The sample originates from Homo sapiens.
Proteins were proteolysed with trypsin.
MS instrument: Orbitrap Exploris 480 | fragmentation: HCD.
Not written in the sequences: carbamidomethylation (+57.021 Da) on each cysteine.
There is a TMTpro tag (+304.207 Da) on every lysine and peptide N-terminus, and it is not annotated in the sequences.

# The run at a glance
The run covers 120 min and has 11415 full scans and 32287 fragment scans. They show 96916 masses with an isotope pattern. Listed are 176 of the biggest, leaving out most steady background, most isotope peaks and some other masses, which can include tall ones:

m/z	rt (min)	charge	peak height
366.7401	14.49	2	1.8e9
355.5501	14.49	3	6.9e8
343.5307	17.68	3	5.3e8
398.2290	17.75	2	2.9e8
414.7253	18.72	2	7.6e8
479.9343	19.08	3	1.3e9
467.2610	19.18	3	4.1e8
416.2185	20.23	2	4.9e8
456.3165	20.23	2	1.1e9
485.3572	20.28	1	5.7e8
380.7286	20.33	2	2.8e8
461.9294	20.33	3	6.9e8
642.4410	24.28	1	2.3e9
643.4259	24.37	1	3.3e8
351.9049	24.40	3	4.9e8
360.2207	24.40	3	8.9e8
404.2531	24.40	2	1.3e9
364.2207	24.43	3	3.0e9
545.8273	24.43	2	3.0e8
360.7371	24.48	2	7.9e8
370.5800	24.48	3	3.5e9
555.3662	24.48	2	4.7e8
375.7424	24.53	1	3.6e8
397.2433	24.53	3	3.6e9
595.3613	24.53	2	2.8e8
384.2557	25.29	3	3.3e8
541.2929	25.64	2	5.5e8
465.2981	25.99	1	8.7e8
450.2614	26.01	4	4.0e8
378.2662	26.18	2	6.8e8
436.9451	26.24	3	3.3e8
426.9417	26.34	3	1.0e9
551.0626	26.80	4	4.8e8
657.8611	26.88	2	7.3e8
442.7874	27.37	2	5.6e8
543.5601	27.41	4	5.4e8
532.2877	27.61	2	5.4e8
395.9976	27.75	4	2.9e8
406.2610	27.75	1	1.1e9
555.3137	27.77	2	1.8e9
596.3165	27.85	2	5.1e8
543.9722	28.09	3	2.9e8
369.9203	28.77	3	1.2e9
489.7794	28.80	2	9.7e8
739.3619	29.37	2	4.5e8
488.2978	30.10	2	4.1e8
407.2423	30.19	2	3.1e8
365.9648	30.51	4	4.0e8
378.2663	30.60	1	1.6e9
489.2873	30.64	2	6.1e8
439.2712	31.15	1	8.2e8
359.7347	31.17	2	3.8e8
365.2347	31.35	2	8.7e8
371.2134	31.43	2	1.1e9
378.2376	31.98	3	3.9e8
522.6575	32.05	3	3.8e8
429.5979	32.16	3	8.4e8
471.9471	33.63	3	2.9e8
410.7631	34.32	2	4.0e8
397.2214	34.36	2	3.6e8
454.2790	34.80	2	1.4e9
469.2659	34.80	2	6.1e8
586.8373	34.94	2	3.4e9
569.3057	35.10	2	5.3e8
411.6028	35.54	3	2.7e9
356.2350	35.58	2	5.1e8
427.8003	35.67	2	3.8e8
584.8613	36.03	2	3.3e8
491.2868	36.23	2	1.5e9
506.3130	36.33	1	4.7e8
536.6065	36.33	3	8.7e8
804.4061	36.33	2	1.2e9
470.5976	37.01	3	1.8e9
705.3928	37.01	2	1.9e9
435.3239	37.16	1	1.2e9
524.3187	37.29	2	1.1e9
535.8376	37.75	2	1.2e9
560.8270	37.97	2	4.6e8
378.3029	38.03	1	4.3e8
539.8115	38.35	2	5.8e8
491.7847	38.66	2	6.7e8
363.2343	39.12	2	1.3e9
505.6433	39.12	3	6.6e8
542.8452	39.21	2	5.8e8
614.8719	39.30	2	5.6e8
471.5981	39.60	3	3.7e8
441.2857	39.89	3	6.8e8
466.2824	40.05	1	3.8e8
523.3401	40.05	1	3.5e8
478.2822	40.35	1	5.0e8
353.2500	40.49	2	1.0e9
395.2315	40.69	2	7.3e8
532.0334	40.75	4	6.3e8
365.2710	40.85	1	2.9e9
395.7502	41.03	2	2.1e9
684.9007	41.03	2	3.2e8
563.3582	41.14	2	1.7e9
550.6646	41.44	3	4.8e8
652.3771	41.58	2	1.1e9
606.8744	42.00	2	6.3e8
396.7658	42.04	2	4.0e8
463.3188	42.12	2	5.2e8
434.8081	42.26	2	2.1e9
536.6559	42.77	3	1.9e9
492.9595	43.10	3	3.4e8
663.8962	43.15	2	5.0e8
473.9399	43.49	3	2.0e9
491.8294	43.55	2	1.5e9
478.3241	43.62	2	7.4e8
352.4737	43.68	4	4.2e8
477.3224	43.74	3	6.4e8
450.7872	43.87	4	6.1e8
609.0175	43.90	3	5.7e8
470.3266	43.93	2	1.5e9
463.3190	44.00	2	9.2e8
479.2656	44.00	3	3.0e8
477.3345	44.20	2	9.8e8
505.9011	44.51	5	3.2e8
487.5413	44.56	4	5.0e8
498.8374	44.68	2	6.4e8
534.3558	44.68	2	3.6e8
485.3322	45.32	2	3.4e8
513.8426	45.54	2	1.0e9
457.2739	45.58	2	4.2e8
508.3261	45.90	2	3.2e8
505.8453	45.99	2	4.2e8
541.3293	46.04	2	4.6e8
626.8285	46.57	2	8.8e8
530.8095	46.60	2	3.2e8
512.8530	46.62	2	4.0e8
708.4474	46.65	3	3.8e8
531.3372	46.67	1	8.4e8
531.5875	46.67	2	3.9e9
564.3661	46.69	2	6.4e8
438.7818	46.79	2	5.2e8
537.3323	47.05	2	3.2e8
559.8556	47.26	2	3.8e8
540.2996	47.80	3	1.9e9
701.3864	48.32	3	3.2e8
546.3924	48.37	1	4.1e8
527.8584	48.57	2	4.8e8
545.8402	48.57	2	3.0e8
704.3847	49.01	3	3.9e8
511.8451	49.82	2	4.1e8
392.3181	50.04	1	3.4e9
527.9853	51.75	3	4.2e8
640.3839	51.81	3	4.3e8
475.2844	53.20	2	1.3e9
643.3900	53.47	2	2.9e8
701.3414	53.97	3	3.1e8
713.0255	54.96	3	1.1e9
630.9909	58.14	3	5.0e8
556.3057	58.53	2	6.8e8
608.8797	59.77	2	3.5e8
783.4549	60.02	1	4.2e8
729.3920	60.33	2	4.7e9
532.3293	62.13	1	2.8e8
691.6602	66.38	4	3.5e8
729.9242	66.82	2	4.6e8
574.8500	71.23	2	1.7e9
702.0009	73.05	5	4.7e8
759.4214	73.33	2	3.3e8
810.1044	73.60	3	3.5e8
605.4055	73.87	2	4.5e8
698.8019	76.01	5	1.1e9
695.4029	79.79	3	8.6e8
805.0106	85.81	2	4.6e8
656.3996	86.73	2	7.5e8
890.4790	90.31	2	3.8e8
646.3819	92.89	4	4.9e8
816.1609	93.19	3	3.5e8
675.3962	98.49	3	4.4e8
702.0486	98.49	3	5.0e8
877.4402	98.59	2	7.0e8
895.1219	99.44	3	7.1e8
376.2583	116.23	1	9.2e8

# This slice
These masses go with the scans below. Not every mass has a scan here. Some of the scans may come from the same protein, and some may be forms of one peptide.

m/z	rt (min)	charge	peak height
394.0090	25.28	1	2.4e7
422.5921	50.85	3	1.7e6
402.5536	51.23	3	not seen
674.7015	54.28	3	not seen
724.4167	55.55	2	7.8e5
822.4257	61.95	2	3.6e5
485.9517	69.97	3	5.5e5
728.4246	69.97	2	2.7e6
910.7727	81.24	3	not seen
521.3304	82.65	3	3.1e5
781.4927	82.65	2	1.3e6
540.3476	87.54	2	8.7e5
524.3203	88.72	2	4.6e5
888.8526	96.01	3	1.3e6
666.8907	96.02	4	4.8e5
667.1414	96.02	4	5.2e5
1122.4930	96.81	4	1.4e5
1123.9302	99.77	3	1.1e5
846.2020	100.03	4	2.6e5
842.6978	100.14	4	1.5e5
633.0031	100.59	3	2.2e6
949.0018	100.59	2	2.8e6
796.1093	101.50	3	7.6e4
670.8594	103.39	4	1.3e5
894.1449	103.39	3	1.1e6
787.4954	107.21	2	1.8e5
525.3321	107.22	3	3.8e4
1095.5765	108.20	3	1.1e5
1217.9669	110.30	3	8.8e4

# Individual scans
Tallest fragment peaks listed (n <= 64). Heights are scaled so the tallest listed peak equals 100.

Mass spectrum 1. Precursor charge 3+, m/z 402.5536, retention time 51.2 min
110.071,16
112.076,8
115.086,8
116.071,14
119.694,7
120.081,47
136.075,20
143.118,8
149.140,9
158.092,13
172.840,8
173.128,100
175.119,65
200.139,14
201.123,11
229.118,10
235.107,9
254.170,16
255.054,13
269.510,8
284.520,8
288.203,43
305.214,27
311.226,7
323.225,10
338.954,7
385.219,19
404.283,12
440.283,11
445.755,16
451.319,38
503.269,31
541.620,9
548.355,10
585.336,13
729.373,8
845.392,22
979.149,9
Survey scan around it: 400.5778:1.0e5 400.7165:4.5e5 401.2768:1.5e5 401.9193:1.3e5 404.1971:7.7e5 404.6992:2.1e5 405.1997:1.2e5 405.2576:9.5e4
Putative peptide: no reliable match

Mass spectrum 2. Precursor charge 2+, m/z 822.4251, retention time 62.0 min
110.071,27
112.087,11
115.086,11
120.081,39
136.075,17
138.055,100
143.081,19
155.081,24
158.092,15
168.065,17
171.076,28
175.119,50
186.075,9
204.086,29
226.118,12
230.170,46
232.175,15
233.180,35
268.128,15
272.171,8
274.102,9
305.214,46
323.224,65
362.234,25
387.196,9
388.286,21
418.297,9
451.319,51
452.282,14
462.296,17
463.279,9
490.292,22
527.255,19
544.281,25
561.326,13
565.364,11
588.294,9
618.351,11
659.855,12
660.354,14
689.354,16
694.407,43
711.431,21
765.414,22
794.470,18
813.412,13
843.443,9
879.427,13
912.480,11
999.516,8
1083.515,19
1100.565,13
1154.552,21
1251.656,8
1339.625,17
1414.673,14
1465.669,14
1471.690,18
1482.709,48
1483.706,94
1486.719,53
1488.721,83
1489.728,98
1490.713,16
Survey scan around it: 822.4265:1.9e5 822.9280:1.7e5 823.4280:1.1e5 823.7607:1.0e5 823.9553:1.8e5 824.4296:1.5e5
Putative peptide: GQAGFFSTPGGASR
Confidence: near certain
Assignments:
175.119	y1
544.281	y6
879.427	y9
1083.515	y11
1154.552	y12
362.234	b1
490.292	b2
561.326	b3
618.351	b4
765.414	b5
912.480	b6
999.516	b7
1100.565	b8
158.092	y1-NH3
527.255	y6-NH3
462.296	a2
813.412	precursor-H2O^2
112.087	immonium R-NH3
120.081	immonium F
305.214	tag ion

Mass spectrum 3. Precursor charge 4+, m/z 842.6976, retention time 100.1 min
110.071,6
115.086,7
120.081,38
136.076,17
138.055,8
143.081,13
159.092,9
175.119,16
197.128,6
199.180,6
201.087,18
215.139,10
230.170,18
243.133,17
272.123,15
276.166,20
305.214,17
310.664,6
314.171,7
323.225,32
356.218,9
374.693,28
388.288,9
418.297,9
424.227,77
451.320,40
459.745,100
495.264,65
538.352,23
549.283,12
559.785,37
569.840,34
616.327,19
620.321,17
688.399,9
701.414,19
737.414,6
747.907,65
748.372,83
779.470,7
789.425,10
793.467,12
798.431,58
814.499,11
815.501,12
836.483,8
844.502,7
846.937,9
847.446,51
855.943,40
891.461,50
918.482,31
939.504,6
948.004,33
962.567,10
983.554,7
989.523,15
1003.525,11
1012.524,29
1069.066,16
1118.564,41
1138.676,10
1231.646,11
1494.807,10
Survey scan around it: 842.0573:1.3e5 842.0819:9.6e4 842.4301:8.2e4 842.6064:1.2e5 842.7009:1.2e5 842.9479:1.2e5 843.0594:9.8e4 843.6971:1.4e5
Putative peptide: EDAQVAAEILEIADTPSGDKTSLETR
Confidence: near certain
Assignments:
175.119	y1
276.166	y2
1138.676	y7
569.840	y7^2
1494.807	y11
747.907	y11^2
798.431	y12^2
855.943	y13^2
891.461	y14^2
948.004	y15^2
1012.524	y16^2
1069.066	y17^2
549.283	b2
620.321	b3
748.372	b4
847.446	b5
918.482	b6
989.523	b7
1118.564	b8
1231.646	b9
789.425	y12-H2O^2
846.937	y13-H2O^2
1003.525	y16-H2O^2
115.086	internal AA-CO
143.081	internal AA
201.087	internal AE
215.139	internal EI-CO
243.133	internal EI
272.123	internal AAE
314.171	internal AEI
356.218	internal EIL
305.214	tag ion

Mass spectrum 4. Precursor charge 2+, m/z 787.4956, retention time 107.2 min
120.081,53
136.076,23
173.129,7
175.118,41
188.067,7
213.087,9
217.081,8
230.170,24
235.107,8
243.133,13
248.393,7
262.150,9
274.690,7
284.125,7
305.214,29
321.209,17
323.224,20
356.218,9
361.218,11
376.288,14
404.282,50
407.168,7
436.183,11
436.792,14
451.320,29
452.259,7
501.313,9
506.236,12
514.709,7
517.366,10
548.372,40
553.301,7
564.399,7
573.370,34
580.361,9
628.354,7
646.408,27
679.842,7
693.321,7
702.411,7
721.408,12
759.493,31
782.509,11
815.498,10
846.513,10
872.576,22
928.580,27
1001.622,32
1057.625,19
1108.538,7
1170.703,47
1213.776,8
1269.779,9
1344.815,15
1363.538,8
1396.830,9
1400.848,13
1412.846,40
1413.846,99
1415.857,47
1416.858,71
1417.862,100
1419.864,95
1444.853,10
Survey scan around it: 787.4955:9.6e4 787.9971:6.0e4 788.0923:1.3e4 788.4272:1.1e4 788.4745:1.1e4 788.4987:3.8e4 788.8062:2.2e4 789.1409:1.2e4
Putative peptide: VLEILEVLVSR
Confidence: near certain
Assignments:
175.118	y1
262.150	y2
361.218	y3
573.370	y5
702.411	y6
815.498	y7
928.580	y8
1057.625	y9
1170.703	y10
404.282	b1
517.366	b2
646.408	b3
759.493	b4
872.576	b5
1001.622	b6
1213.776	b8
376.288	a1
356.218	internal LEI
305.214	tag ion

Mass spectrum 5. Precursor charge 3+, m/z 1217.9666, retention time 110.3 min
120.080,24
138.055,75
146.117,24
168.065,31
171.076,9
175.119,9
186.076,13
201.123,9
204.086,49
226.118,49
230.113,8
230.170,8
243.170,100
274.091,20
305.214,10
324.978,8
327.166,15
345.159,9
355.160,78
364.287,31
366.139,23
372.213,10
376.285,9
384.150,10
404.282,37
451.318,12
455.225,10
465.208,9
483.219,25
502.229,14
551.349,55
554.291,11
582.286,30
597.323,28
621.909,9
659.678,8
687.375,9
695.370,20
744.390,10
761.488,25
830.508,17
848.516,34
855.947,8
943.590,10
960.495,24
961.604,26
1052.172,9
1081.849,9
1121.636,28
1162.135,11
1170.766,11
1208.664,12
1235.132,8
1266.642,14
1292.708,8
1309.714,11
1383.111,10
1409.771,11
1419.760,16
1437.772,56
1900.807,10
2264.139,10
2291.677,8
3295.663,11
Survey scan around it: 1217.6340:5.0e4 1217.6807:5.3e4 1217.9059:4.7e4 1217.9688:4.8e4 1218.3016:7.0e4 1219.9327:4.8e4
Putative peptide: no reliable match

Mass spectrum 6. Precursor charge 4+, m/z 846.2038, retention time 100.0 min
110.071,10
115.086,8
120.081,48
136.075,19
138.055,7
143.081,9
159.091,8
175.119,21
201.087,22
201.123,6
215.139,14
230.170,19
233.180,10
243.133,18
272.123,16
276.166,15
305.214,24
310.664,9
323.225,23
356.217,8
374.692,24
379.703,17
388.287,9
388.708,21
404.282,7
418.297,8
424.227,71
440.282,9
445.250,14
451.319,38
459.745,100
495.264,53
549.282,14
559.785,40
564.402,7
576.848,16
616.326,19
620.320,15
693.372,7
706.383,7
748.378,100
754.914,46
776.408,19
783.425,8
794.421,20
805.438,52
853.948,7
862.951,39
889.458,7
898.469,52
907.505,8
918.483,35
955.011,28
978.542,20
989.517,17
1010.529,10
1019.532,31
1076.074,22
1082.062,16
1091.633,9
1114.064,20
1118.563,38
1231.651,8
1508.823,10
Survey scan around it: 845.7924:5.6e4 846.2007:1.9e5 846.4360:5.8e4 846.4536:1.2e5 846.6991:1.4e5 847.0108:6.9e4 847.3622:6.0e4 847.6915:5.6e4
Relative to scan 3, the neutral mass is about 14.02 Da heavier. Shared peaks include that scan's b3, b4, b6, b7, b8, b9, y1 and y2. Shifted by that mass, divided by the ion's charge: that scan's y7^2 to 576.848, y11 to 1508.823, y11^2 to 754.914, y12^2 to 805.438, y13^2 to 862.951.
Putative peptide: EDAQVAAEILEIADTPSGDKTSLE(me)TR
Confidence: likely
Assignments:
175.119	y1
276.166	y2
576.848	y7^2
706.383	y10^2
1508.823	y11
754.914	y11^2
805.438	y12^2
862.951	y13^2
898.469	y14^2
955.011	y15^2
1019.532	y16^2
1076.074	y17^2
549.282	b2
620.320	b3
748.378	b4
918.483	b6
989.517	b7
1118.563	b8
1231.651	b9
853.948	y13-H2O^2
889.458	y14-H2O^2
1010.529	y16-H2O^2
115.086	internal AA-CO
143.081	internal AA
201.087	internal AE
201.123	internal SL
215.139	internal EI-CO
243.133	internal EI
272.123	internal AAE
356.217	internal EIL
305.214	tag ion

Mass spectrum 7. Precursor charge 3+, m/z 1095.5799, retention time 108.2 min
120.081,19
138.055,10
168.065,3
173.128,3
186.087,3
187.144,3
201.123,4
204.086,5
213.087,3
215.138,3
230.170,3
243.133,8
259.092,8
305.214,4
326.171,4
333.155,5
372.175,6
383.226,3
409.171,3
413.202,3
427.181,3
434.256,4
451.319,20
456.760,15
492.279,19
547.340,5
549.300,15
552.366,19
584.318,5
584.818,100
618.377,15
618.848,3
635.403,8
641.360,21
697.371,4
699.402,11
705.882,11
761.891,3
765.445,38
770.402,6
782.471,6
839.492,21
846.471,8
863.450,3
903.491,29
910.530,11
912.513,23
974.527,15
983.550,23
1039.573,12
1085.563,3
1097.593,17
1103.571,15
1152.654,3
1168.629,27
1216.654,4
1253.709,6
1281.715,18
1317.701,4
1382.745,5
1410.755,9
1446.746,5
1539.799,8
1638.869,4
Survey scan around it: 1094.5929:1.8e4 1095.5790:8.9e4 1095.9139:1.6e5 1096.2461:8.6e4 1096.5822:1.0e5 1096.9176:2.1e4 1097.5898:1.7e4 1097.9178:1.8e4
Putative peptide: ELAFFANALEEVSIETIEAGFM(ox)TK
Confidence: near certain
Assignments:
451.319	y1
552.366	y2
699.402	y3
846.471	y4
903.491	y5
974.527	y6
1103.571	y7
1216.654	y8
1317.701	y9
1446.746	y10
434.256	b1
547.340	b2
618.377	b3
765.445	b4
912.513	b5
983.550	b6
1097.593	b7
1168.629	b8
1281.715	b9
1410.755	b10
1539.799	b11
1638.869	b12
635.403	y3-CH4SO
782.471	y4-CH4SO
839.492	y5-CH4SO
910.530	y6-CH4SO
1039.573	y7-CH4SO
1085.563	y7-H2O
1152.654	y8-CH4SO
1253.709	y9-CH4SO
1382.745	y10-CH4SO
173.128	internal SI-CO
186.087	internal AN
187.144	internal TI-CO
201.123	internal SI
215.138	internal TI
243.133	internal LE
259.092	internal EE
333.155	internal FAN
372.175	internal LEE
120.081	immonium F
305.214	tag ion

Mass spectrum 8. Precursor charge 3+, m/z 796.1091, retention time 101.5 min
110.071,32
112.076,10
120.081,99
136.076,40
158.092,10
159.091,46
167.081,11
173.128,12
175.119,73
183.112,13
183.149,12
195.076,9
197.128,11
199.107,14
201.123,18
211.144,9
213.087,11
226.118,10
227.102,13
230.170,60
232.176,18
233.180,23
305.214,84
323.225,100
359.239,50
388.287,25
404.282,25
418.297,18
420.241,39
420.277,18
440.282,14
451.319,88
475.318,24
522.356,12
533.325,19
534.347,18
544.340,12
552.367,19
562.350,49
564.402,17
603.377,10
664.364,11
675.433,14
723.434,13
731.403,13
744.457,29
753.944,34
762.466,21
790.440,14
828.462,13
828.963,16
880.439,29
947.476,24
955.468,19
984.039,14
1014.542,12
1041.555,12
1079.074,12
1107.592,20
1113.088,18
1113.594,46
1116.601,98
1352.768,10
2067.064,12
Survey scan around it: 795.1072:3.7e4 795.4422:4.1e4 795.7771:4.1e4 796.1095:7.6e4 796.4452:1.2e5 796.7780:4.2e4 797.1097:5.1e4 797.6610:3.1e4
Putative peptide: no peptide assigned

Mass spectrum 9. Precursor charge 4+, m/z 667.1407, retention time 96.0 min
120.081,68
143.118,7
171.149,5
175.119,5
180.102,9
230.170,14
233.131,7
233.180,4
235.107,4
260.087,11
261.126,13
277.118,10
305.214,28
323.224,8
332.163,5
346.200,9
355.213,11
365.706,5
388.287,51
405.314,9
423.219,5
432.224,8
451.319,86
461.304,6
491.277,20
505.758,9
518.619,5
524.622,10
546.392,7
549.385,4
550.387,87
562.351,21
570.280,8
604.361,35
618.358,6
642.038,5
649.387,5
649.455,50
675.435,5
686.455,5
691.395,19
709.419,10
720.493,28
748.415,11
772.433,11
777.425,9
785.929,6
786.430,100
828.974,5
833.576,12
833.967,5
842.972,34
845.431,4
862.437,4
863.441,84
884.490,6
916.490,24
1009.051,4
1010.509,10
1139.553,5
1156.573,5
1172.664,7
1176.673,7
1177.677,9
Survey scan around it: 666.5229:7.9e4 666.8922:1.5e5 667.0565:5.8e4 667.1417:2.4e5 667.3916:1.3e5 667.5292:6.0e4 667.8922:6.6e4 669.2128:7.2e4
Putative peptide: GELSGDFEKLM(ox)LAVVK selected as M+1
Confidence: near certain
Assignments:
451.319	y1
550.387	y2
649.455	y3
720.493	y4
833.576	y5
491.277	b2
604.361	b3
691.395	b4
748.415	b5
863.441	b6
1010.509	b7
1139.553	b8
786.430	b9^2
842.972	b10^2
916.490	b11^2
845.431	b6-H2O
777.425	b9-H2O^2
833.967	b10-H2O^2
233.131	internal LM(ox)-CO
260.087	internal SGD
261.126	internal LM(ox)
277.118	internal FE
332.163	internal M(ox)LA
546.392	internal KL
562.351	internal EK
675.435	internal EKL
709.419	internal FEK
120.081	immonium F
305.214	tag ion

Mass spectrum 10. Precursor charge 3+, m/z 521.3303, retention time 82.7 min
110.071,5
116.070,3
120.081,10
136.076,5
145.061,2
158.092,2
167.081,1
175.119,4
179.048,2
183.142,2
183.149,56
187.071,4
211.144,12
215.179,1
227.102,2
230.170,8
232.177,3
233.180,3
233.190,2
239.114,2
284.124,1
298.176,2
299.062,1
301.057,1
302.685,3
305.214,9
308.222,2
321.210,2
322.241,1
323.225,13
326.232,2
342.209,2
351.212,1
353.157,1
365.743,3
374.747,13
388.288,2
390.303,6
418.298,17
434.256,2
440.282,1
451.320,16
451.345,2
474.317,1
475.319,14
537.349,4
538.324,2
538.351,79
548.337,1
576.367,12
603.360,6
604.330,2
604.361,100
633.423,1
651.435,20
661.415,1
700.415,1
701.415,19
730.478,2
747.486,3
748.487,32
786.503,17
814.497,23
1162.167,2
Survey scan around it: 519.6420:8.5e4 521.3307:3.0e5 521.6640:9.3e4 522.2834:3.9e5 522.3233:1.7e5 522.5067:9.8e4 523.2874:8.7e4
Putative peptide: LGEPIPISK
Confidence: near certain
Assignments:
451.320	y1
538.351	y2
651.435	y3
748.487	y4
374.747	y4^2
418.298	b1
475.319	b2
604.361	b3
701.415	b4
814.497	b5
633.423	y3-H2O
730.478	y4-H2O
365.743	y4-H2O^2
390.303	a1
576.367	a3
786.503	a5
183.149	internal PI-CO
187.071	internal GE
211.144	internal PI
227.102	internal EP
284.124	internal GEP
298.176	internal PIS
305.214	tag ion

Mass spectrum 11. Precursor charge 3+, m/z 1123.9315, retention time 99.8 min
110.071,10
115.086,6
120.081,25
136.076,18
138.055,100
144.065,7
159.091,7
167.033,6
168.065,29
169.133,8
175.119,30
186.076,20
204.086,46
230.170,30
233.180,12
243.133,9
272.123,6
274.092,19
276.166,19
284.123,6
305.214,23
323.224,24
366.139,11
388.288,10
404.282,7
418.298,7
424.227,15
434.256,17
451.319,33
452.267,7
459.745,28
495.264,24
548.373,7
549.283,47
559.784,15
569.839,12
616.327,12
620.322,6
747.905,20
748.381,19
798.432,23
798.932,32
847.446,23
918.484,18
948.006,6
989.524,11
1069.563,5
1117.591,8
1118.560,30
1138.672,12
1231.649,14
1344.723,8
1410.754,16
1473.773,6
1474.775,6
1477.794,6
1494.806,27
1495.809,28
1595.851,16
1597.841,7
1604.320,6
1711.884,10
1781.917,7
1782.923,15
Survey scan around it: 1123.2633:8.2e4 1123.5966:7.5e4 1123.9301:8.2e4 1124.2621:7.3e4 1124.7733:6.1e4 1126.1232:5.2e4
Putative peptide: EDAQVAAEILEIADTPSGDKTSLETR selected as M+2
Confidence: near certain
Assignments:
175.119	y1
276.166	y2
1138.672	y7
569.839	y7^2
1494.806	y11
747.905	y11^2
1595.851	y12
798.432	y12^2
1781.917	y14
948.006	y15^2
434.256	b1
549.283	b2
620.322	b3
748.381	b4
847.446	b5
918.484	b6
989.524	b7
1118.560	b8
1231.649	b9
1344.723	b10
1473.773	b11
1117.591	precursor-NH3^3
272.123	internal AAE
305.214	tag ion
798.932	y12^2 13C
1474.775	b11 13C
1495.809	y11 13C
1782.923	y14 13C

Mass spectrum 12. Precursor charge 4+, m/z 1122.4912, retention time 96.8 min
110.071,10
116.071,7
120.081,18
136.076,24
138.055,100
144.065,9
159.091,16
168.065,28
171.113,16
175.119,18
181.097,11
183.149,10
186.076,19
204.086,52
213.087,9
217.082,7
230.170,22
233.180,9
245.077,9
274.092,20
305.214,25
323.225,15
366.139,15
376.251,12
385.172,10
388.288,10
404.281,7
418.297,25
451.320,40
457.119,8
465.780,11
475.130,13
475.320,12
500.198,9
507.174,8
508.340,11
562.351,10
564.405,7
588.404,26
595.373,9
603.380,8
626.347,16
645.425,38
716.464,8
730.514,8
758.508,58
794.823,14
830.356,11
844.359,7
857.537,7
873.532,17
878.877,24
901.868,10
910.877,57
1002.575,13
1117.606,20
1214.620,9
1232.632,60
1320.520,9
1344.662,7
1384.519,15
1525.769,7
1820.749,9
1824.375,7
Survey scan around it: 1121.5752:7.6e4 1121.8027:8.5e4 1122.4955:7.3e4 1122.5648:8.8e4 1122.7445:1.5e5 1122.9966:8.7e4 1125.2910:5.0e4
Putative peptide: LGLGIDEDDPTADDTSAAVTEEM(ox)PPLEGDDDTSRM(ox)EEVD
Confidence: very likely
Assignments:
1384.519	y12
1820.749	y16
910.877	y16^2
418.297	b1
475.320	b2
588.404	b3
645.425	b4
758.508	b5
873.532	b6
1002.575	b7
1117.606	b8
1232.632	b9
1320.520	y12-CH4SO
878.877	y16-CH4SO^2
901.868	y16-H2O^2
1214.620	b9-H2O
730.514	a5
385.172	internal DPTA
475.130	internal DEDD
500.198	internal PTADD
507.174	internal TEEM(ox)
305.214	tag ion

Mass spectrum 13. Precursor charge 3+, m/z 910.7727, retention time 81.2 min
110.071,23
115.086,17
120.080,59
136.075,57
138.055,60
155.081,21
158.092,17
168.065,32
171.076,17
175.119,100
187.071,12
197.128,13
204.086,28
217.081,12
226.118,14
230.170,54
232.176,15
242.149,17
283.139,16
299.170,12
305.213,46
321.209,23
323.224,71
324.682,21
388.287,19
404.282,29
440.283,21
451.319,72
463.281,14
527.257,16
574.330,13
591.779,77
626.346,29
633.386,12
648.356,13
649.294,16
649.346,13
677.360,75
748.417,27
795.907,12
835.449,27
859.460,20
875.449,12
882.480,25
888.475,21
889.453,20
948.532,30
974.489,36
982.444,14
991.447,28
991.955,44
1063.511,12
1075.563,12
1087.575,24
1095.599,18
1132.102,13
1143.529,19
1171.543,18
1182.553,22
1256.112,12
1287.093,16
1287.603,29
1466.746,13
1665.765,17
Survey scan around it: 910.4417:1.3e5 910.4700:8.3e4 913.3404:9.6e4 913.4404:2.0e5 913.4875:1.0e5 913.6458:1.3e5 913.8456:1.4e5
Putative peptide: VTQDSLFYSSN(deam)EFEEYPGRR selected as M+1
Confidence: very likely
Assignments:
175.119	y1
648.356	y5
324.682	y5^2
527.257	y8^2
1182.553	y9
591.779	y9^2
649.294	y10^2
991.447	y16^2
404.282	b1
633.386	b3
748.417	b4
835.449	b5
948.532	b6
1095.599	b7
158.092	y1-NH3
982.444	y16-H2O^2
120.080	immonium F
136.075	immonium Y
305.213	tag ion
991.955	y16^2 13C

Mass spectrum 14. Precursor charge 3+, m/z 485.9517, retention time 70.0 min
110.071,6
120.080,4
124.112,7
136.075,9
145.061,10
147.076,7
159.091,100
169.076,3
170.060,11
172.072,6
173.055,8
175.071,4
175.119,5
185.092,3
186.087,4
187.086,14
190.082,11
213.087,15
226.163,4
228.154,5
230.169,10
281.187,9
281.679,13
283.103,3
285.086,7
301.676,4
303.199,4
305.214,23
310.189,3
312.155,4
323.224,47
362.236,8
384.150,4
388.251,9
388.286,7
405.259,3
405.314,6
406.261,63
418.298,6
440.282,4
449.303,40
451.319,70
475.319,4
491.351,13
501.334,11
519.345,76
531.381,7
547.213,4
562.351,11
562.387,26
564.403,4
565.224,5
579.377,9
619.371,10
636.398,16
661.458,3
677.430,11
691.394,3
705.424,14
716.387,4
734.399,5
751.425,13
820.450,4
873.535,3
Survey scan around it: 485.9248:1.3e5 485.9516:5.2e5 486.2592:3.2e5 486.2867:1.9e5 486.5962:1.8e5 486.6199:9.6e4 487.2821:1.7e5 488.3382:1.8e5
Putative peptide: TLWN(deam)GQK
Confidence: near certain
Assignments:
451.319	y1
226.163	y1^2
579.377	y2
636.398	y3
751.425	y4
406.261	b1
519.345	b2
705.424	b3
820.450	b4
562.351	y2-NH3
281.679	y2-NH3^2
619.371	y3-NH3
310.189	y3-NH3^2
734.399	y4-NH3
501.334	b2-H2O
491.351	a2
677.430	a3
145.061	internal N(deam)G-CO
173.055	internal N(deam)G
186.087	internal GQ
159.091	immonium W
305.214	tag ion

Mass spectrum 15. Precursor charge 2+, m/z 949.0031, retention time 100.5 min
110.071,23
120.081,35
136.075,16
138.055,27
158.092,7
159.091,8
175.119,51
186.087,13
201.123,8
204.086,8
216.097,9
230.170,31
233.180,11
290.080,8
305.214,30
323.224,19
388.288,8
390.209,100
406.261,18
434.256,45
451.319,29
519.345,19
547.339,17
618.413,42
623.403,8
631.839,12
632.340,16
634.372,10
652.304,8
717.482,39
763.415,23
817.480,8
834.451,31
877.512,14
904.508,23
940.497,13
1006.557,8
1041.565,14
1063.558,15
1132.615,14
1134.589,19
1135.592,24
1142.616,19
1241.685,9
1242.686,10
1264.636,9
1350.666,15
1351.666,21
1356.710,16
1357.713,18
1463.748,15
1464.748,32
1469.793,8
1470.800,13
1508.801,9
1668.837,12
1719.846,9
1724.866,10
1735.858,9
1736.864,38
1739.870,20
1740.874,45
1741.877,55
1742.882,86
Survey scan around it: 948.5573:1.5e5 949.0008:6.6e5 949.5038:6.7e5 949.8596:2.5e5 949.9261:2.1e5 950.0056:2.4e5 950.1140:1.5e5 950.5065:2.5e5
Putative peptide: ELSEALGQIFDSQR
Confidence: near certain
Assignments:
175.119	y1
390.209	y3
652.304	y5
1063.558	y9
1134.589	y10
1350.666	y12
1463.748	y13
434.256	b1
547.339	b2
634.372	b3
763.415	b4
834.451	b5
1132.615	b8
158.092	y1-NH3
406.261	a1
519.345	a2
120.081	immonium F
305.214	tag ion
1135.592	y10 13C
1351.666	y12 13C

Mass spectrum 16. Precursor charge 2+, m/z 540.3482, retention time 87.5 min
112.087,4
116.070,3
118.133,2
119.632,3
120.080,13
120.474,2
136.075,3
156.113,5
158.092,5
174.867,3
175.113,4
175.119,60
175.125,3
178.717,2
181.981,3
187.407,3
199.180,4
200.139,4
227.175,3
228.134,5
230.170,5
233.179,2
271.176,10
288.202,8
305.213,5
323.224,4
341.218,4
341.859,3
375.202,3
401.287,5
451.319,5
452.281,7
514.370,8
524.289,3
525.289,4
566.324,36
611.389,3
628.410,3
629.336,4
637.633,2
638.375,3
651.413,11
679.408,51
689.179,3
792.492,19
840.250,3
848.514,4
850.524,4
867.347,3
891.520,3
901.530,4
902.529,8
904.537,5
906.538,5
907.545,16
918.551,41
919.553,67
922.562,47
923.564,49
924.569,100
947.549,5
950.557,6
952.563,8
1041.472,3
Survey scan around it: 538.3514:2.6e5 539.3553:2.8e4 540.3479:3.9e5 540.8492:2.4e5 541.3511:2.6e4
Putative peptide: not identified

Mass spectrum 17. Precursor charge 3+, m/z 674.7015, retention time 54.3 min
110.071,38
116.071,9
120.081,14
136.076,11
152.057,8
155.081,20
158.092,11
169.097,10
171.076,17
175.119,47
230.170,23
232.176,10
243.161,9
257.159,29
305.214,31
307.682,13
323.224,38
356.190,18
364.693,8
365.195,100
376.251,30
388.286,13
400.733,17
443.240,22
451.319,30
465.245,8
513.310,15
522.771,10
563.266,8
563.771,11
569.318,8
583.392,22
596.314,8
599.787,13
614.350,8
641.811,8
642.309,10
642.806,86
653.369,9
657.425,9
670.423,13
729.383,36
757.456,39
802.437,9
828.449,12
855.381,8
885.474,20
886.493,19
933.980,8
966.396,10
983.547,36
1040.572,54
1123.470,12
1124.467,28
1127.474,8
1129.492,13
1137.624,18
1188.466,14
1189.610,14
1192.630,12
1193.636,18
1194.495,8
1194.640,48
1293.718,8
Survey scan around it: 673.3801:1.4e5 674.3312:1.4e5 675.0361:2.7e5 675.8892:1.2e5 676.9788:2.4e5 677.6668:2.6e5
Putative peptide: AHTDVGPGPESSPVLVR
Confidence: near certain
Assignments:
175.119	y1
583.392	y5
670.423	y6
757.456	y7
886.493	y8
983.547	y9
1040.572	y10
1137.624	y11
569.318	y11^2
1194.640	y12
1293.718	y13
376.251	b1
513.310	b2
257.159	b2^2
307.682	b3^2
729.383	b4
365.195	b4^2
828.449	b5
885.474	b6
443.240	b6^2
158.092	y1-NH3
356.190	b4-H2O^2
155.081	internal GP
110.071	immonium H
305.214	tag ion

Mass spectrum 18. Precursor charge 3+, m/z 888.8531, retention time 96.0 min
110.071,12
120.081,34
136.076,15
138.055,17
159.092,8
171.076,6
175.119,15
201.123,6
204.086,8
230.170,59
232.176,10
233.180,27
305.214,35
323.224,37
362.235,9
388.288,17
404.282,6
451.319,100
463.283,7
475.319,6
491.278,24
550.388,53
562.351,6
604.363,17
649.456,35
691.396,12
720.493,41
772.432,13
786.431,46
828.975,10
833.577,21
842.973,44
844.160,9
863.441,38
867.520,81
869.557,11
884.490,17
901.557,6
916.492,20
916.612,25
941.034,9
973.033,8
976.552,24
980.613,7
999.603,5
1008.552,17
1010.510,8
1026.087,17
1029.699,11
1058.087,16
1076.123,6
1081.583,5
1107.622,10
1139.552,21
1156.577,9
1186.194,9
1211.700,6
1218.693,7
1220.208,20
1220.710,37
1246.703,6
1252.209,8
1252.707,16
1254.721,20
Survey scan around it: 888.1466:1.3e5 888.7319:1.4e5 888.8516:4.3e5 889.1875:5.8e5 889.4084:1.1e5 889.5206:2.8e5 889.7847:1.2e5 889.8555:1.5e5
Putative peptide: GELSGDFEKLM(ox)LAVVK
Confidence: near certain
Assignments:
451.319	y1
550.388	y2
649.456	y3
720.493	y4
833.577	y5
980.613	y6
901.557	y10^2
362.235	b1
491.278	b2
604.363	b3
691.396	b4
863.441	b6
1010.510	b7
1139.552	b8
786.431	b9^2
842.973	b10^2
916.492	b11^2
973.033	b12^2
1008.552	b13^2
1058.087	b14^2
1107.622	b15^2
916.612	y6-CH4SO
1029.699	y7-CH4SO
869.557	y10-CH4SO^2
463.283	a2
867.520	precursor-CH4SO^3
201.123	internal LS
562.351	internal EK
120.081	immonium F
305.214	tag ion

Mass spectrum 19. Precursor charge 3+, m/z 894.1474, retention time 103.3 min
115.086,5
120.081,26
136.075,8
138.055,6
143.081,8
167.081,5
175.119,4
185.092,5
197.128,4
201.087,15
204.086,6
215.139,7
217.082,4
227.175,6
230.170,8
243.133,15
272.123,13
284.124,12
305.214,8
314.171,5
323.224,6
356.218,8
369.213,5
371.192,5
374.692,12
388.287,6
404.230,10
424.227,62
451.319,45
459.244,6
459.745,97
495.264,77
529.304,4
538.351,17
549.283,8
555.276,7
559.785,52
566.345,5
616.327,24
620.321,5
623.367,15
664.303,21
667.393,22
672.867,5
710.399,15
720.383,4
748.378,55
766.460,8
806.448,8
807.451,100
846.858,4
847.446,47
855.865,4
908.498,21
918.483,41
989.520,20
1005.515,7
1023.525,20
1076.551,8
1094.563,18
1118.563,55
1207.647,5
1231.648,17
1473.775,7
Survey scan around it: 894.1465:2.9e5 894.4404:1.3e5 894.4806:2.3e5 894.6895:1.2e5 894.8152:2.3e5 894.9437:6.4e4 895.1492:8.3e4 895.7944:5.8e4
Relative to scan 3, the neutral mass is about 687.34 Da lighter. Recurring here: that scan's b2, b3, b4, b5, b6, b7, b8 and b9. Shifted by that mass, divided by the ion's charge: scan 3's y11 to 807.451 (y5 here), y11^2 to 404.230 (y5^2 here).
Putative peptide: EDAQVAAEILEIADTPSGDK
Confidence: very likely
Assignments:
451.319	y1
566.345	y2
623.367	y3
710.399	y4
807.451	y5
404.230	y5^2
908.498	y6
1023.525	y7
1094.563	y8
1207.647	y9
549.283	b2
620.321	b3
748.378	b4
847.446	b5
918.483	b6
989.520	b7
1118.563	b8
1231.648	b9
1473.775	b11
1005.515	y7-H2O
1076.551	y8-H2O
720.383	a4
115.086	internal AA-CO
143.081	internal AA
167.081	internal PS-H2O
185.092	internal PS
201.087	internal AE
215.139	internal EI-CO
217.082	internal DT
227.175	internal IL
243.133	internal EI
272.123	internal AAE
314.171	internal AEI
356.218	internal EIL
371.192	internal VAAE
305.214	tag ion

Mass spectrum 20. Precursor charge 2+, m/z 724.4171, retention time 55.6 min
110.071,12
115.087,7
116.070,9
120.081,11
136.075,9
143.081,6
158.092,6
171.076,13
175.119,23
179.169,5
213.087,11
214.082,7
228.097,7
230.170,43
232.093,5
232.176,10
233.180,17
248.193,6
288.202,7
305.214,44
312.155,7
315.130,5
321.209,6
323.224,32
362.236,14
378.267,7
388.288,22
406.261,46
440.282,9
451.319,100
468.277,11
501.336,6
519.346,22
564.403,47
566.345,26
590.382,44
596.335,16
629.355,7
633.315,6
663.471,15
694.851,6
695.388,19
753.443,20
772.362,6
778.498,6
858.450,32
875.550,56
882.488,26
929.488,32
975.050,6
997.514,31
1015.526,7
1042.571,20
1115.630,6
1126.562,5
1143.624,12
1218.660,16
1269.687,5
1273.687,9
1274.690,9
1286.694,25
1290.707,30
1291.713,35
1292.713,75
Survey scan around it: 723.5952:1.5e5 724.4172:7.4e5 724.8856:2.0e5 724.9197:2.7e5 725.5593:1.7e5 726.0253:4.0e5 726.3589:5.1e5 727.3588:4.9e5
Putative peptide: TIAYEN(deam)K
Confidence: near certain
Assignments:
451.319	y1
566.345	y2
695.388	y3
858.450	y4
929.488	y5
1042.571	y6
406.261	b1
519.346	b2
590.382	b3
753.443	b4
882.488	b5
997.514	b6
501.336	b2-H2O
378.267	a1
136.075	immonium Y
305.214	tag ion

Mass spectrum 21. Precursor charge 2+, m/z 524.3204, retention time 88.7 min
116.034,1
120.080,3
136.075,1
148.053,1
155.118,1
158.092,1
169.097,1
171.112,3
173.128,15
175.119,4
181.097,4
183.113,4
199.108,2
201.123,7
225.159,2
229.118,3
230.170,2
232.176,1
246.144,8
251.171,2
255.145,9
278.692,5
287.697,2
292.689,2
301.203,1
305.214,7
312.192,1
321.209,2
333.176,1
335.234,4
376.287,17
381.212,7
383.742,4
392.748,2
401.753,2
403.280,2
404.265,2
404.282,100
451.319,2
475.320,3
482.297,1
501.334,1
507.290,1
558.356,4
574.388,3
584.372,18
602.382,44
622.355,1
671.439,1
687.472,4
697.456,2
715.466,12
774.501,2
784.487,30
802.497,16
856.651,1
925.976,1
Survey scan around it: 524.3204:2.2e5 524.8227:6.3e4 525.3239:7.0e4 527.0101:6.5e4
Putative peptide: VPTISIN
Confidence: very likely
Assignments:
246.144	y2
333.176	y3
404.282	b1
501.334	b2
602.382	b3
715.466	b4
802.497	b5
116.034	y1-NH3
229.118	y2-NH3
584.372	b3-H2O
697.456	b4-H2O
784.487	b5-H2O
376.287	a1
574.388	a3
687.472	a4
774.501	a5
171.112	internal PT-CO
173.128	internal IS-CO
181.097	internal PT-H2O
183.113	internal IS-H2O
199.108	internal PT
201.123	internal IS
312.192	internal PTI
305.214	tag ion

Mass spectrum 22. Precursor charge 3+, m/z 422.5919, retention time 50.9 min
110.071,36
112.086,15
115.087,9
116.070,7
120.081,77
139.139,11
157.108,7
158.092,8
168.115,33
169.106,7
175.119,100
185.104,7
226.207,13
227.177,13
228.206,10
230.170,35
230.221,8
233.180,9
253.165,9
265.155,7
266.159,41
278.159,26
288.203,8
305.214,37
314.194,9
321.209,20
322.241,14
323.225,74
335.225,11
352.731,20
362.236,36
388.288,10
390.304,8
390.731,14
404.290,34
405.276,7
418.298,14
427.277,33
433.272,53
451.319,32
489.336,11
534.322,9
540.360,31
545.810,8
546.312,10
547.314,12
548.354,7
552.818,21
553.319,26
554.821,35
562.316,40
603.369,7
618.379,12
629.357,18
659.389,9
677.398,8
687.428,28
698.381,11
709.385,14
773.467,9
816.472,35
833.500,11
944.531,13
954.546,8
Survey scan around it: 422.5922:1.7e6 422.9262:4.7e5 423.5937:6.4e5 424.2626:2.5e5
Putative peptide: QEFLLRR
Confidence: very likely
Assignments:
175.119	y1
352.731	y5^2
833.500	y6
433.272	b1
562.316	b2
709.385	b3
157.108	y1-H2O
158.092	y1-NH3
314.194	y2-NH3
427.277	y3-NH3
540.360	y4-NH3
687.428	y5-NH3
816.472	y6-NH3
405.276	a1
534.322	a2
112.086	immonium R-NH3
120.081	immonium F
305.214	tag ion

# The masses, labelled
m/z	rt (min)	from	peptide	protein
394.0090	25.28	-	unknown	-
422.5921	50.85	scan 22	QEFLLRR	GANAB
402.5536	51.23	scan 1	unknown	-
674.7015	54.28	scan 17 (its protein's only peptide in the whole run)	AHTDVGPGPESSPVLVR	PTPRF (rests on one peptide)
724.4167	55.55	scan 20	TIAYEN(deam)K	LGALS3BP
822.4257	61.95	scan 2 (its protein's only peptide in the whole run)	GQAGFFSTPGGASR	EXOC8 (rests on one peptide)
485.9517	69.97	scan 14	TLWN(deam)GQK	CAP1
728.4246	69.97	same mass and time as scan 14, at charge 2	TLWN(deam)GQK	CAP1
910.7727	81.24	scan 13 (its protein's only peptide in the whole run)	VTQDSLFYSSN(deam)EFEEYPGRR selected as M+1	FAP (rests on one peptide)
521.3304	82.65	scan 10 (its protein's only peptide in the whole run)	LGEPIPISK	FAH (rests on one peptide)
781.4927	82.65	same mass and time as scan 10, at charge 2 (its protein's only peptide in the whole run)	LGEPIPISK	FAH (rests on one peptide)
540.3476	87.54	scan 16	unknown	-
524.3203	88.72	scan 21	VPTISIN	CAP1 (or a close relative)
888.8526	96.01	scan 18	GELSGDFEKLM(ox)LAVVK	ANXA6
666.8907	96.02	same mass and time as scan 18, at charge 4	GELSGDFEKLM(ox)LAVVK	ANXA6
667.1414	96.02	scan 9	GELSGDFEKLM(ox)LAVVK selected as M+1	ANXA6
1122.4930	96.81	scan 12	LGLGIDEDDPTADDTSAAVTEEM(ox)PPLEGDDDTSRM(ox)EEVD	HSP90AA1
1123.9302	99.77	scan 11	EDAQVAAEILEIADTPSGDKTSLETR selected as M+2	ANXA6
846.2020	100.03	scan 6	EDAQVAAEILEIADTPSGDKTSLE(me)TR (uncertain)	ANXA6, if the peptide is right
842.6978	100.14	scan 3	EDAQVAAEILEIADTPSGDKTSLETR	ANXA6
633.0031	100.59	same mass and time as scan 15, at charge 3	ELSEALGQIFDSQR	LGALS3BP
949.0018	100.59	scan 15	ELSEALGQIFDSQR	LGALS3BP
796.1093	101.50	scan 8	unknown	-
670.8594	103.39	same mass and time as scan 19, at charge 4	EDAQVAAEILEIADTPSGDK	ANXA6
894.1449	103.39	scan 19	EDAQVAAEILEIADTPSGDK	ANXA6
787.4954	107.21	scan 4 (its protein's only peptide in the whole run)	VLEILEVLVSR	RILPL1 (rests on one peptide)
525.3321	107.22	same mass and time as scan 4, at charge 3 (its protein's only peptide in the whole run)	VLEILEVLVSR	RILPL1 (rests on one peptide)
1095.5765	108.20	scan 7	ELAFFANALEEVSIETIEAGFM(ox)TK	IDH1
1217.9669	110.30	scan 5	unknown	-

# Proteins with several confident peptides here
- Scans 3, 9, 11, 18 and 19: 3 peptides of Annexin A6 (ANXA6, P08133). These scans cover residues 232-247 and 521-546 of its 673 residues. Scan 6 may belong here too.
- Scans 14 and 21: 2 peptides of Adenylyl cyclase-associated protein 1 (CAP1, Q01518). These scans cover residues 405-411 and 459-465 of its 475 residues. 1 of the peptides could also come from a close relative.
- Scans 15 and 20: 2 peptides of Galectin-3-binding protein (LGALS3BP, Q08380). These scans cover residues 138-151 and 515-521 of its 585 residues.